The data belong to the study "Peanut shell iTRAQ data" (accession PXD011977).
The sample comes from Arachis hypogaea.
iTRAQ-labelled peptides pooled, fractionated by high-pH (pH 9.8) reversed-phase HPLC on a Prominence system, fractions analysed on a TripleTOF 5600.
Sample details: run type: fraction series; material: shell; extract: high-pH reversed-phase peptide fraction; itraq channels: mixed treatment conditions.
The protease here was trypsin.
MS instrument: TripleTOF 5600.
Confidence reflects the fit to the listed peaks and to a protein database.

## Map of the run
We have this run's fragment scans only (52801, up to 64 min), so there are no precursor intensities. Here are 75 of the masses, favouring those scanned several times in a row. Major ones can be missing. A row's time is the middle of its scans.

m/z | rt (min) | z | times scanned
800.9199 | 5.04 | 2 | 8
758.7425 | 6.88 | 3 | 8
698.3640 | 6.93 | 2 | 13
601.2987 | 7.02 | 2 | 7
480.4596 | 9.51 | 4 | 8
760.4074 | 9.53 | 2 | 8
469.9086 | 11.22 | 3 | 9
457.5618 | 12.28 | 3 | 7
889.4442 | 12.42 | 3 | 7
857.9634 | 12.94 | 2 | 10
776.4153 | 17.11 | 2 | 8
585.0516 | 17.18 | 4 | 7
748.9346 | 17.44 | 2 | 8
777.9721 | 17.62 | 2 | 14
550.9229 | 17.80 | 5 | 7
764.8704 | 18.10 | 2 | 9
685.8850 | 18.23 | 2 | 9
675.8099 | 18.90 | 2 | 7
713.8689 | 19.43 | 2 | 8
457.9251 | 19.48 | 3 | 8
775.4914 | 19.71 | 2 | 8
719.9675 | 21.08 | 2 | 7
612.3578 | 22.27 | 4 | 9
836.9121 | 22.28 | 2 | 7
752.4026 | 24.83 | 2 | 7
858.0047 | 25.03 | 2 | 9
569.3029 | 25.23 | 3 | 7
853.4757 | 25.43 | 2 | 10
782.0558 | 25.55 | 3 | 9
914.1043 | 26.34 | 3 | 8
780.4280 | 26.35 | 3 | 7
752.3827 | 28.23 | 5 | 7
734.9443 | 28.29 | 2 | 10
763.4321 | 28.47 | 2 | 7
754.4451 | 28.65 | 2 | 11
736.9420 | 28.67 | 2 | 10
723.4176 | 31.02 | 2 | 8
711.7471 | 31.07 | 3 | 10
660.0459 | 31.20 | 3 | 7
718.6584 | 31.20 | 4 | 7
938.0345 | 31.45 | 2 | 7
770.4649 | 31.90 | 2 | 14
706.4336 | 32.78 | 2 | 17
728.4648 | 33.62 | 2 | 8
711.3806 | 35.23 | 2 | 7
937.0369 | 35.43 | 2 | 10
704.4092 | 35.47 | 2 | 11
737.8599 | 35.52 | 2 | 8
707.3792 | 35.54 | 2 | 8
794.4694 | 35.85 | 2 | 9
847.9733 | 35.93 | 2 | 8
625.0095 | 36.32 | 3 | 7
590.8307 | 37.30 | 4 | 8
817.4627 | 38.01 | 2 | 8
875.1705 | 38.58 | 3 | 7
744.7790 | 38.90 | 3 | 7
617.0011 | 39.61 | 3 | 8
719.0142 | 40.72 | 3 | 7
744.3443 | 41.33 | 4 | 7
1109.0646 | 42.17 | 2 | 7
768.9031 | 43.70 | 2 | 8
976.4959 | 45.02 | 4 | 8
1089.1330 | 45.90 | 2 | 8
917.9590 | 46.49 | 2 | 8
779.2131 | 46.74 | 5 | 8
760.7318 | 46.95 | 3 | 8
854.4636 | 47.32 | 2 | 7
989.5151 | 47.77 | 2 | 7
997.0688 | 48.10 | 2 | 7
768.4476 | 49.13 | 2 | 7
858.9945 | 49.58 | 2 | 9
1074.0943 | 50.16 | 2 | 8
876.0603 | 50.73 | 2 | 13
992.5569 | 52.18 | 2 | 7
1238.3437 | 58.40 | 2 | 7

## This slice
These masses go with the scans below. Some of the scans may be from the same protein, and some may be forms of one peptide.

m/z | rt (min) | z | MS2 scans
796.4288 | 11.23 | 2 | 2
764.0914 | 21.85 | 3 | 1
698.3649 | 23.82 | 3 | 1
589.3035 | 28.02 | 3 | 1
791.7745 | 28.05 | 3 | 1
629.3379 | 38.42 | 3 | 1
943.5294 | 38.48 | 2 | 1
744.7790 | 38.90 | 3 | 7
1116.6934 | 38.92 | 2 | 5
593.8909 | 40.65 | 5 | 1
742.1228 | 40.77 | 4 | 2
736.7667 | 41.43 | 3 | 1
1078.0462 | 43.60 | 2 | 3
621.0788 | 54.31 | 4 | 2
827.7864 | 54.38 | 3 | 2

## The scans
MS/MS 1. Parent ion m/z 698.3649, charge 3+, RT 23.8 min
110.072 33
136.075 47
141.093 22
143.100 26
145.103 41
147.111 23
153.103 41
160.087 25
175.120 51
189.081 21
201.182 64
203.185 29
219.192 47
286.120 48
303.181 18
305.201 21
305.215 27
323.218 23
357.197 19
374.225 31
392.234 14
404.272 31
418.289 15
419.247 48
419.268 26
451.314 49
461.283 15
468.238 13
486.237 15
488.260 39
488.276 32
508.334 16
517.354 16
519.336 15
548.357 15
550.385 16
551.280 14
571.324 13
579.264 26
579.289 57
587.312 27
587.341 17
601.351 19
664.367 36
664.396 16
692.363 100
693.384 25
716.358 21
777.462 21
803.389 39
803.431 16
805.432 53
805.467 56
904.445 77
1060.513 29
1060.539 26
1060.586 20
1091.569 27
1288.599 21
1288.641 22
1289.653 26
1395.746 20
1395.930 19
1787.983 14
Rank 1: (itraq8)-NC(cam)LLPMGVTSENVAQR
P(correct): 0.98
Protein: acetyl-CoA C-acyltransferase (PKT, A0A0R4UXQ1)
What each peak is:
- 175.12: y1
- 286.12: internal PMG
- 303.18: y2
- 305.22: cleaved tag
- 419.25: b1
- 486.24: internal PMGVT
- 551.28: a2
- 579.29: b2
- 664.37: a3
- 692.36: b3
- 716.36: y6
- 777.46: a4
- 803.39: y7
- 805.47: b4
- 904.45: y8
- 1060.54: y10
- 1288.64: y12
- 1289.65: y12 iso1

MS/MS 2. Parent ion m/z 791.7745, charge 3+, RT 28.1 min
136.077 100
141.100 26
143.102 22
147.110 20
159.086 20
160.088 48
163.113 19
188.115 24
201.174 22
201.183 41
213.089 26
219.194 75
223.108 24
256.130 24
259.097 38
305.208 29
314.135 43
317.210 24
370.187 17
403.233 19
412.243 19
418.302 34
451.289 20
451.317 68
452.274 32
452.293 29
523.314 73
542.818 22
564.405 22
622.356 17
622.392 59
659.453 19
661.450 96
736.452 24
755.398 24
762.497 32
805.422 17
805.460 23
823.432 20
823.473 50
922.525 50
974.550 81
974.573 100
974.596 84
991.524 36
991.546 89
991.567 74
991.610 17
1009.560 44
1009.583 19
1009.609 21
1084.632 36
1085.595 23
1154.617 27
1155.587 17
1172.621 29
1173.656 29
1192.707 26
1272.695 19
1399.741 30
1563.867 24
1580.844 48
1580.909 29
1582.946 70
Rank 1: (itraq8)-FAVNSVSYVQPDTPLK(itraq8)
P(correct): 0.99
Protein: L-ascorbate oxidase (Ahy_A01g000784, A0A445EL50)
What each peak is:
- 136.08: immonium Y
- 305.21: cleaved tag
- 314.14: internal PDT
- 451.32: y1
- 452.27: b1
- 523.31: b2
- 542.82: y7-H2O²⁺
- 564.41: y2
- 622.39: b3
- 661.45: y3
- 762.50: y4
- 805.46: b5-H2O
- 823.47: b5
- 922.53: b6
- 974.57: y6
- 991.55: b7-H2O
- 1009.56: b7
- 1084.63: y7-H2O
- 1085.60: y7-NH3
- 1154.62: b8-H2O
- 1155.59: b8-NH3
- 1172.62: b8
- 1399.74: b10

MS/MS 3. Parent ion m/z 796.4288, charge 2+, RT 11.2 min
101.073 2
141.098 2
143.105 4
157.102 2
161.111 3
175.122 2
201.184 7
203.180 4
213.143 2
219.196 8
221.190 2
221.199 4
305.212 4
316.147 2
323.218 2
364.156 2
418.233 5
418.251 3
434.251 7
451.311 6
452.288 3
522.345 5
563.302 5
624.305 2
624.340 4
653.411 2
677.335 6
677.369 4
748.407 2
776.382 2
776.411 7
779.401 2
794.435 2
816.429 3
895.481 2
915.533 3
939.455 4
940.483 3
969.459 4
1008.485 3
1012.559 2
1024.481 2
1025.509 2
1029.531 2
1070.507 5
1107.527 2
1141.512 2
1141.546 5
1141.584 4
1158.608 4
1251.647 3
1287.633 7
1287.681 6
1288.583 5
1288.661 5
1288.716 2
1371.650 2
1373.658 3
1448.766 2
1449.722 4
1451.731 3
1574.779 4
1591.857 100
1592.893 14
Rank 1: (itraq8)-EENVYMAK(itraq8)
P(correct): 0.99
Protein: 14-3-3 domain-containing protein (Ahy_A07g033487, A0A445C9D4)
What each peak is:
- 305.21: cleaved tag
- 434.25: b1
- 451.31: y1
- 522.35: y2
- 563.30: b2
- 677.34: b3
- 748.41: a4
- 776.41: b4
- 915.53: y5
- 939.46: b5
- 1012.56: y6-NH3
- 1070.51: b6
- 1141.55: b7
- 1141.58: y7-NH3
- 1158.61: y7
- 1591.86: precursor

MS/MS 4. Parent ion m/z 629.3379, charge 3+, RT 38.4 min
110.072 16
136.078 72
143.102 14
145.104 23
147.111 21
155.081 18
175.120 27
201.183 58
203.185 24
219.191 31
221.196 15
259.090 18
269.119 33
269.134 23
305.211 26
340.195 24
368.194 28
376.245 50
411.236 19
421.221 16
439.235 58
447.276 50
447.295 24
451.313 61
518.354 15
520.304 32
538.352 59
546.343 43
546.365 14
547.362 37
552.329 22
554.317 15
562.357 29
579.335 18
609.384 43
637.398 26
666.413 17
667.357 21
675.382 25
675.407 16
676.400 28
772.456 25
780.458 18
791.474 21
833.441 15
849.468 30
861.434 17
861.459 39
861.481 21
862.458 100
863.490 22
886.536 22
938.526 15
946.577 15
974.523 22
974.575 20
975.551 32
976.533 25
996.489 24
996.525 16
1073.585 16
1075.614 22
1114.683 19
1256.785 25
Rank 1: (itraq8)-TGVFGDDVVIVAAYR
P(correct): 0.60
Could also be: (itraq8)-FTATPSSSQHSK(itraq8) (confidence 0.05)
Different peptides fit this precursor.
Protein: acetyl-CoA C-acyltransferase (PKT, A0A0R4UXQ1), if the peptide is right
What each peak is (top candidate):
- 136.08: immonium Y
- 175.12: y1
- 562.36: b3
- 579.34: y5
- 675.38: y6-NH3
- 791.47: y7
- 996.49: b7

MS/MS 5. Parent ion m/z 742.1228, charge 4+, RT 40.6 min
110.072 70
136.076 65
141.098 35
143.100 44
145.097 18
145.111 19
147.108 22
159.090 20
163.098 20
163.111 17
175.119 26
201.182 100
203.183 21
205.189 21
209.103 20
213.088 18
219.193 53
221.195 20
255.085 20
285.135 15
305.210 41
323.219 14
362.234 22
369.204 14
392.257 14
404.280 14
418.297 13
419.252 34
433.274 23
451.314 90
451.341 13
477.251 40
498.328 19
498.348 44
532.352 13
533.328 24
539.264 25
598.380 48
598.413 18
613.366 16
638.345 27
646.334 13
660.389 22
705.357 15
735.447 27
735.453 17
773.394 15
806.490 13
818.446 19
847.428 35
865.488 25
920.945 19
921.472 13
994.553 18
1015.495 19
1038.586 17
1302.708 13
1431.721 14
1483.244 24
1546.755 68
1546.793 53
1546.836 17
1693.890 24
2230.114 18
Rank 1: (itraq8)-GDK(itraq8)ETYEDFFMGMAHFK(itraq8)
P(correct): 0.99
Protein: NAD-dependent epimerase/dehydratase domain-containing protein (Ahy_A01g004331, A0A445EVS5)
What each peak is:
- 110.07: immonium H
- 136.08: immonium Y
- 305.21: cleaved tag
- 362.23: b1
- 451.31: y1
- 598.38: y2
- 735.45: y3
- 806.49: y4
- 847.43: b9²⁺
- 994.55: y6
- 1038.59: b4
- 1302.71: b6
- 1483.24: precursor²⁺
- 1546.79: b8

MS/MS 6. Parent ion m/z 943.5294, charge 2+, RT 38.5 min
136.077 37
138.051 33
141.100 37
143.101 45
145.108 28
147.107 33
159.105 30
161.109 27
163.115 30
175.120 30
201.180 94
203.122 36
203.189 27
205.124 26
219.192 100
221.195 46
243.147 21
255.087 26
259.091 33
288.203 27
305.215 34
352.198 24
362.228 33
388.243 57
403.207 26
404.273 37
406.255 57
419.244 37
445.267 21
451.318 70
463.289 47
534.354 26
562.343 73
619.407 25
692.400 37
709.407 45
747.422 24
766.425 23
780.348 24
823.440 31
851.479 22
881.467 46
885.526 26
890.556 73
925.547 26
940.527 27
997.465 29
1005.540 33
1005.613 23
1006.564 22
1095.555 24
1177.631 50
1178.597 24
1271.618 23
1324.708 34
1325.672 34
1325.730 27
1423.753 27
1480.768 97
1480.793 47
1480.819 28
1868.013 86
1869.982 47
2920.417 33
Rank 1: (itraq8)-TGVFGDDVVIVAAYR
P(correct): 0.99
Protein: acetyl-CoA C-acyltransferase (PKT, A0A0R4UXQ1)
What each peak is:
- 136.08: immonium Y
- 175.12: y1
- 406.26: b1
- 445.27: b2-H2O
- 463.29: b2
- 534.35: a3
- 562.34: b3
- 692.40: y6
- 709.41: b4
- 881.47: b6
- 890.56: y8
- 1095.56: b8
- 1177.63: y11
- 1324.71: y12
- 1423.75: y13
- 1480.77: y14

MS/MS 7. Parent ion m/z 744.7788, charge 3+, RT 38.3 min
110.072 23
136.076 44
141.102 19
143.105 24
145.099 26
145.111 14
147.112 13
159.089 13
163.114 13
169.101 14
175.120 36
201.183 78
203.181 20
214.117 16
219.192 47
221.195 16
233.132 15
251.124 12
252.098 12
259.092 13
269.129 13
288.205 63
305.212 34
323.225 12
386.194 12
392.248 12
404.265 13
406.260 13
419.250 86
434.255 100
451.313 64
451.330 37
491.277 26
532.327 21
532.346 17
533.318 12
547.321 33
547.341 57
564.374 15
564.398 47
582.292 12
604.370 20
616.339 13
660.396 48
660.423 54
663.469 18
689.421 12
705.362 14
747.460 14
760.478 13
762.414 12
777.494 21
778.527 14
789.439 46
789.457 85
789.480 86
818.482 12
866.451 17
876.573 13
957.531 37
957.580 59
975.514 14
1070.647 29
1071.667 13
Rank 1: (itraq8)-EILEPAIQGTVNVLK(itraq8)
P(correct): 0.99
Protein: NAD-dependent epimerase/dehydratase domain-containing protein (Ahy_A01g004331, A0A445EVS5)
What each peak is:
- 305.21: cleaved tag
- 406.26: a1
- 434.26: b1
- 451.31: y1
- 547.34: b2
- 564.40: y2
- 660.42: b3
- 663.47: y3
- 760.48: y4-NH3
- 789.46: b4
- 876.57: y5
- 1070.65: b7

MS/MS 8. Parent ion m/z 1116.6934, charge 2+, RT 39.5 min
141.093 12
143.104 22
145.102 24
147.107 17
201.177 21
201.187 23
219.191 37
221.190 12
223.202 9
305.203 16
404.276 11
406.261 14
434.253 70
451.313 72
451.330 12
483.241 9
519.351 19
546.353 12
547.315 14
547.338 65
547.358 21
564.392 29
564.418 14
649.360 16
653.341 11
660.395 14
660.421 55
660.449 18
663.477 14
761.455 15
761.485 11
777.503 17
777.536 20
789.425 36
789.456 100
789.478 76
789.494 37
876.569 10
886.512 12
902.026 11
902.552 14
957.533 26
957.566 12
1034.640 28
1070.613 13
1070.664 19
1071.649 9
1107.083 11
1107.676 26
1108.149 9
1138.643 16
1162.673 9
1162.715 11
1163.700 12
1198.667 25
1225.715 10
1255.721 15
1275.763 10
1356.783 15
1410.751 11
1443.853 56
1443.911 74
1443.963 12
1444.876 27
The same neutral mass as scan 7, in a different charge state. Shared peaks include scan 7's b1, b2, b3, b4, y1, y2, y3 and y5.
Rank 1: (itraq8)-EILEPAIQGTVNVLK(itraq8)
P(correct): 0.99
Protein: NAD-dependent epimerase/dehydratase domain-containing protein (Ahy_A01g004331, A0A445EVS5)
What each peak is:
- 406.26: a1
- 434.25: b1
- 451.31: y1
- 519.35: a2
- 547.34: b2
- 564.39: y2
- 660.42: b3
- 663.48: y3
- 777.50: y4
- 789.46: b4
- 876.57: y5
- 886.51: b5
- 957.57: b6
- 1034.64: y7
- 1107.68: precursor-H2O²⁺
- 1108.15: precursor-NH3²⁺
- 1162.72: y8
- 1255.72: b9
- 1356.78: b10
- 1443.91: y11

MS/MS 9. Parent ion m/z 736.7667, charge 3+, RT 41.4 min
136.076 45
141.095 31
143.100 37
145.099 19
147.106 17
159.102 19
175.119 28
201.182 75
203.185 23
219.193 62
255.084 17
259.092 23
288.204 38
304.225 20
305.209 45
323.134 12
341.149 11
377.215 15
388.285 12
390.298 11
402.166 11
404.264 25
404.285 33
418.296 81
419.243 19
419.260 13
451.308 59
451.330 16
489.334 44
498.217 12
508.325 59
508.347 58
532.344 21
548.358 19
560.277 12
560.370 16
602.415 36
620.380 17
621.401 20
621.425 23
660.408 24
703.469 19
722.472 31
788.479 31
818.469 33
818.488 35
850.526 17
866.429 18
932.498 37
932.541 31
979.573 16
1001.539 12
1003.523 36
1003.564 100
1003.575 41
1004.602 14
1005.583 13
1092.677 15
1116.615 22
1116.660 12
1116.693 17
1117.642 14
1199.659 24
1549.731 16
Rank 1: (itraq8)-IALTDNAIIEQTLGK(itraq8)
P(correct): 0.99
Protein: 60S ribosomal protein (Ahy_B06g086064, A0A444YWM5)
What each peak is:
- 390.30: a1
- 418.30: b1
- 489.33: b2
- 508.35: y2
- 602.42: b3
- 621.43: y3
- 703.47: b4
- 722.47: y4
- 818.49: b5
- 850.53: y5
- 932.54: b6
- 979.57: y6
- 1003.58: b7
- 1092.68: y7
- 1116.66: b8

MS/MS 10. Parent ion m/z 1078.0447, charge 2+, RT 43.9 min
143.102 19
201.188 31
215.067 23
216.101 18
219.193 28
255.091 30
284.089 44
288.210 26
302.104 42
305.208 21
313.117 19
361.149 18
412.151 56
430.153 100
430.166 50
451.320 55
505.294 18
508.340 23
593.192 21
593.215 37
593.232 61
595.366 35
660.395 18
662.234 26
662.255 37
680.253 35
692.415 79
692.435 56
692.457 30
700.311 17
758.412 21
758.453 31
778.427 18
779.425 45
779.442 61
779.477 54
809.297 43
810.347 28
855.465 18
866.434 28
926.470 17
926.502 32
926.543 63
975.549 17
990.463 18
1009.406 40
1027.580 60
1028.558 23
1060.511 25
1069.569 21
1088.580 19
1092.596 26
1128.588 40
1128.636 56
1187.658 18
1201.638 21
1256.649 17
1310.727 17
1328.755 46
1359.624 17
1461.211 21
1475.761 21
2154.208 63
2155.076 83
Rank 1: (ac)-GDSQYSFSLTTFSPSGK(itraq8)
P(correct): 0.99
Protein: Proteasome alpha-type subunits domain-containing protein (Ahy_A07g036828, A0A445CH21)
What each peak is:
- 215.07: b2
- 284.09: b3-H2O
- 302.10: b3
- 412.15: b4-H2O
- 430.15: b4
- 451.32: y1
- 508.34: y2
- 593.22: b5
- 595.37: y3
- 662.23: b6-H2O
- 680.25: b6
- 692.42: y4
- 779.44: y5
- 809.30: b7-H2O
- 926.54: y6
- 1027.58: y7
- 1128.64: y8
- 1310.73: y10-H2O
- 1328.76: y10

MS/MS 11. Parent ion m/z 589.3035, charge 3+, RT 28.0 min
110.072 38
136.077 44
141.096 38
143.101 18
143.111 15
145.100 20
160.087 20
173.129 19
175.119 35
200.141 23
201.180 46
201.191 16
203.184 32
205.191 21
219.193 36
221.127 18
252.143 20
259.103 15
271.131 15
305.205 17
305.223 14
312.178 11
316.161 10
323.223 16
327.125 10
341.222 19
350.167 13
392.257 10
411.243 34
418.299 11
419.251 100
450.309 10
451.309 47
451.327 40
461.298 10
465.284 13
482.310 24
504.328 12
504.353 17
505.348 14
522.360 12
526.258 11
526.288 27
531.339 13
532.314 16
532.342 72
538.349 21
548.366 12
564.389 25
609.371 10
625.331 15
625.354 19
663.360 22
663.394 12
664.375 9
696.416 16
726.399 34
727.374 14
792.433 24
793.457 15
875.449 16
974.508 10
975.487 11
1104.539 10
Rank 1: (itraq8)-NLMETFTVDVHR
P(correct): 0.99
Protein: Dipeptide epimerase (Ahy_B03g061924, A0A444ZSH0)
What each peak is:
- 110.07: immonium H
- 175.12: y1
- 312.18: y2
- 411.24: y3
- 419.25: b1
- 504.35: a2
- 532.34: b2
- 625.33: y5
- 726.40: y6
- 792.43: b4
- 875.45: b5-H2O
- 974.51: y8

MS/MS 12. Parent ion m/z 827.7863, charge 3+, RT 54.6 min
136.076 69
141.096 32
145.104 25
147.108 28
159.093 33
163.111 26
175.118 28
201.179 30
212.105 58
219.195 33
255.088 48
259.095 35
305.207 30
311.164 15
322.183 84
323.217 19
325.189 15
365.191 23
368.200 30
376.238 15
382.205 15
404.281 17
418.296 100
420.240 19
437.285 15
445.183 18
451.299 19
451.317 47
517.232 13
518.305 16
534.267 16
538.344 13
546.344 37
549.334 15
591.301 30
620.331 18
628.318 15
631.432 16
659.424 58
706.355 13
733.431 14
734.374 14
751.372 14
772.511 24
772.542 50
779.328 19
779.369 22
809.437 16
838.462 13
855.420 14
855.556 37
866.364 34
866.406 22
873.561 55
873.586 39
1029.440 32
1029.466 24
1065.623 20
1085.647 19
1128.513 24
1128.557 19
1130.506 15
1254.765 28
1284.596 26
Rank 1: (itraq8)-IQLLTPNIGVVYSGMGPDFR
P(correct): 0.99
Protein: Proteasome alpha-type subunits domain-containing protein (Ahy_A07g036828, A0A445CH21)
What each peak is:
- 136.08: immonium Y
- 175.12: y1
- 322.18: y2
- 382.21: internal PNIG
- 418.30: b1
- 517.23: y4-NH3
- 534.27: y4
- 546.34: b2
- 631.43: a3
- 659.42: b3
- 772.51: b4
- 855.42: y16²⁺
- 855.56: b5-H2O
- 866.36: y8
- 873.56: b5
- 1029.44: y9
- 1128.51: y10
- 1254.77: b9
- 1284.60: y12

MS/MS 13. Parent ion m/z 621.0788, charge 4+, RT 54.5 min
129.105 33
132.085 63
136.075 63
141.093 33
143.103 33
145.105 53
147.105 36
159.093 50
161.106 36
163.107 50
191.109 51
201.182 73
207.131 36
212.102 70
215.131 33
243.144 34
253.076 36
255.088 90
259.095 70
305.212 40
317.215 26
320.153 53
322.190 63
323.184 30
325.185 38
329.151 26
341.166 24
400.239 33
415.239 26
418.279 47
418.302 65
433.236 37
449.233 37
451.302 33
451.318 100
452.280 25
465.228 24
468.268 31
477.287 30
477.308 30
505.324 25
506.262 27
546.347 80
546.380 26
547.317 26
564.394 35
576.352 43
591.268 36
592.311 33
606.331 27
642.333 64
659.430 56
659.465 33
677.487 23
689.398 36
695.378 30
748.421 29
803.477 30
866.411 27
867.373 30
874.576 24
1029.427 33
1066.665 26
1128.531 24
Same neutral mass as scan 12, in a different charge state and at about the same time. Recurring here: scan 12's b1, b2, b3, y2, y9 and y10.
Rank 1: (itraq8)-IQLLTPNIGVVYSGMGPDFR
P(correct): 0.90
Protein: Proteasome alpha-type subunits domain-containing protein (Ahy_A07g036828, A0A445CH21)
What each peak is:
- 136.08: immonium Y
- 305.21: cleaved tag
- 322.19: y2
- 418.30: b1
- 546.35: b2
- 659.43: b3
- 1029.43: y9
- 1066.67: b7-H2O
- 1128.53: y10

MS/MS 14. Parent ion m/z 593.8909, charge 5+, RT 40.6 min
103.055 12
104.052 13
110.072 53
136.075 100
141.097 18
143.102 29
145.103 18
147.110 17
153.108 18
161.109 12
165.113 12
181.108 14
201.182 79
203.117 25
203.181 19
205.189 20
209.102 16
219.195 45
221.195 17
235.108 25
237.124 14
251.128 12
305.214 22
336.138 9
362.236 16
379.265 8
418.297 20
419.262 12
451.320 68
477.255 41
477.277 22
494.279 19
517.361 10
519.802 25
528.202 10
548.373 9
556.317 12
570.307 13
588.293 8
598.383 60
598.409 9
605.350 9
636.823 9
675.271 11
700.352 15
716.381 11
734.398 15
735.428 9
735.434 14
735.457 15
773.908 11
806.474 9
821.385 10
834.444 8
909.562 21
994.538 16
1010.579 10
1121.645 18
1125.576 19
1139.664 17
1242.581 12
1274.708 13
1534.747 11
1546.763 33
The same neutral mass as scan 5, at another charge and at about the same time. The peaks in common include scan 5's b1, b8, y1, y2, y3, y4 and y6.
Rank 1: (itraq8)-GDK(itraq8)ETYEDFFMGMAHFK(itraq8)
P(correct): 0.99
Protein: NAD-dependent epimerase/dehydratase domain-containing protein (Ahy_A01g004331, A0A445EVS5)
What each peak is:
- 104.05: immonium M
- 110.07: immonium H
- 136.08: immonium Y
- 181.11: internal AH-CO
- 209.10: internal AH
- 336.14: internal FMG
- 362.24: b1
- 451.32: y1
- 477.26: b2
- 519.80: b4²⁺
- 598.38: y2
- 636.82: y8²⁺
- 716.38: b7²⁺
- 735.43: y3
- 773.91: b8²⁺
- 806.47: y4
- 909.56: b3
- 994.54: y6
- 1121.65: b5-H2O
- 1125.58: y7
- 1139.66: b5
- 1534.75: y10
- 1546.76: b8

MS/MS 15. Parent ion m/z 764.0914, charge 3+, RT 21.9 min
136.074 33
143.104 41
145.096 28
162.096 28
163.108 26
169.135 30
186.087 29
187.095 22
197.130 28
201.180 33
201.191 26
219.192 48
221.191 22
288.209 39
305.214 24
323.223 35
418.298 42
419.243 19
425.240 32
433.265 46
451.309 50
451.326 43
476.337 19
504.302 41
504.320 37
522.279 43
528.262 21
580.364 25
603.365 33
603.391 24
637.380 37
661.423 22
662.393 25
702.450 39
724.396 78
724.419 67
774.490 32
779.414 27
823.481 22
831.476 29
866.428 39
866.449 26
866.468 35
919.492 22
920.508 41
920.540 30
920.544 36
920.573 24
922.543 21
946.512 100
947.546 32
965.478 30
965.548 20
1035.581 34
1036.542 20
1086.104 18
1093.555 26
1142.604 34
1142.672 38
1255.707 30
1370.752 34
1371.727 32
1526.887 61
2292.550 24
Rank 1: (itraq8)-QAVVEDPVIDPVSGEK(itraq8)
P(correct): 0.99
Protein: V-type proton ATPase subunit a (Ahy_A03g016325, A0A445E2W3)
What each peak is:
- 305.21: cleaved tag
- 425.24: internal DPVI
- 433.27: b1
- 451.33: y1
- 504.30: b2
- 580.36: y2
- 603.37: b3
- 637.38: y3
- 702.45: b4
- 724.42: y4
- 823.48: y5
- 831.48: b5
- 920.51: y15-H2O²⁺
- 920.54: y6
- 946.51: b6
- 1035.58: y7
- 1255.71: b9
- 1370.75: b10

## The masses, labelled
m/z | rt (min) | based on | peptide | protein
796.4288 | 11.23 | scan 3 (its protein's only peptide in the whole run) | (itraq8)-EENVYMAK(itraq8) | 14-3-3 domain-containing protein (A0A445C9D4) (rests on one peptide)
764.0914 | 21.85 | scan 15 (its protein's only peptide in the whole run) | (itraq8)-QAVVEDPVIDPVSGEK(itraq8) | V-type proton ATPase subunit a (A0A445E2W3) (rests on one peptide)
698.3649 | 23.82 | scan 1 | (itraq8)-NC(cam)LLPMGVTSENVAQR | PKT
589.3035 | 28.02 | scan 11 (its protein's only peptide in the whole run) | (itraq8)-NLMETFTVDVHR | Dipeptide epimerase (A0A444ZSH0) (rests on one peptide)
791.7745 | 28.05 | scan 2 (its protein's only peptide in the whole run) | (itraq8)-FAVNSVSYVQPDTPLK(itraq8) | L-ascorbate oxidase (A0A445EL50) (rests on one peptide)
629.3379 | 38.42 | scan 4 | (itraq8)-TGVFGDDVVIVAAYR (uncertain) | PKT, if the peptide is right
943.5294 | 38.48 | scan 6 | (itraq8)-TGVFGDDVVIVAAYR | PKT
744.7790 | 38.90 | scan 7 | (itraq8)-EILEPAIQGTVNVLK(itraq8) | NAD-dependent epimerase/dehydratase domain-containing protein (A0A445EVS5)
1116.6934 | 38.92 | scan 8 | (itraq8)-EILEPAIQGTVNVLK(itraq8) | NAD-dependent epimerase/dehydratase domain-containing protein (A0A445EVS5)
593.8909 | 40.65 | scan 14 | (itraq8)-GDK(itraq8)ETYEDFFMGMAHFK(itraq8) | NAD-dependent epimerase/dehydratase domain-containing protein (A0A445EVS5)
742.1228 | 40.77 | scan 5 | (itraq8)-GDK(itraq8)ETYEDFFMGMAHFK(itraq8) | NAD-dependent epimerase/dehydratase domain-containing protein (A0A445EVS5)
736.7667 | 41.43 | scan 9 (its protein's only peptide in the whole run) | (itraq8)-IALTDNAIIEQTLGK(itraq8) | 60S ribosomal protein (A0A444YWM5) (rests on one peptide)
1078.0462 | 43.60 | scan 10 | (ac)-GDSQYSFSLTTFSPSGK(itraq8) | Proteasome alpha-type subunits domain-containing protein (A0A445CH21)
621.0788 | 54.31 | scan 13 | (itraq8)-IQLLTPNIGVVYSGMGPDFR | Proteasome alpha-type subunits domain-containing protein (A0A445CH21)
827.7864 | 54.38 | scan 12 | (itraq8)-IQLLTPNIGVVYSGMGPDFR | Proteasome alpha-type subunits domain-containing protein (A0A445CH21)

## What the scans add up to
- Scans 1 and 6: 2 peptides of acetyl-CoA C-acyltransferase (PKT, A0A0R4UXQ1). These scans cover residues 46-60 and 192-207 of its 463 residues. Scan 4 may belong here too.
- Scans 5, 7, 8 and 14: 2 peptides of NAD-dependent epimerase/dehydratase domain-containing protein (Ahy_A01g004331, A0A445EVS5). These scans cover residues 96-110 and 211-227 of its 319 residues.
- Scans 10, 12 and 13: 2 peptides of Proteasome alpha-type subunits domain-containing protein (Ahy_A07g036828, A0A445CH21). These scans cover residues 82-98 and 145-164 of its 315 residues.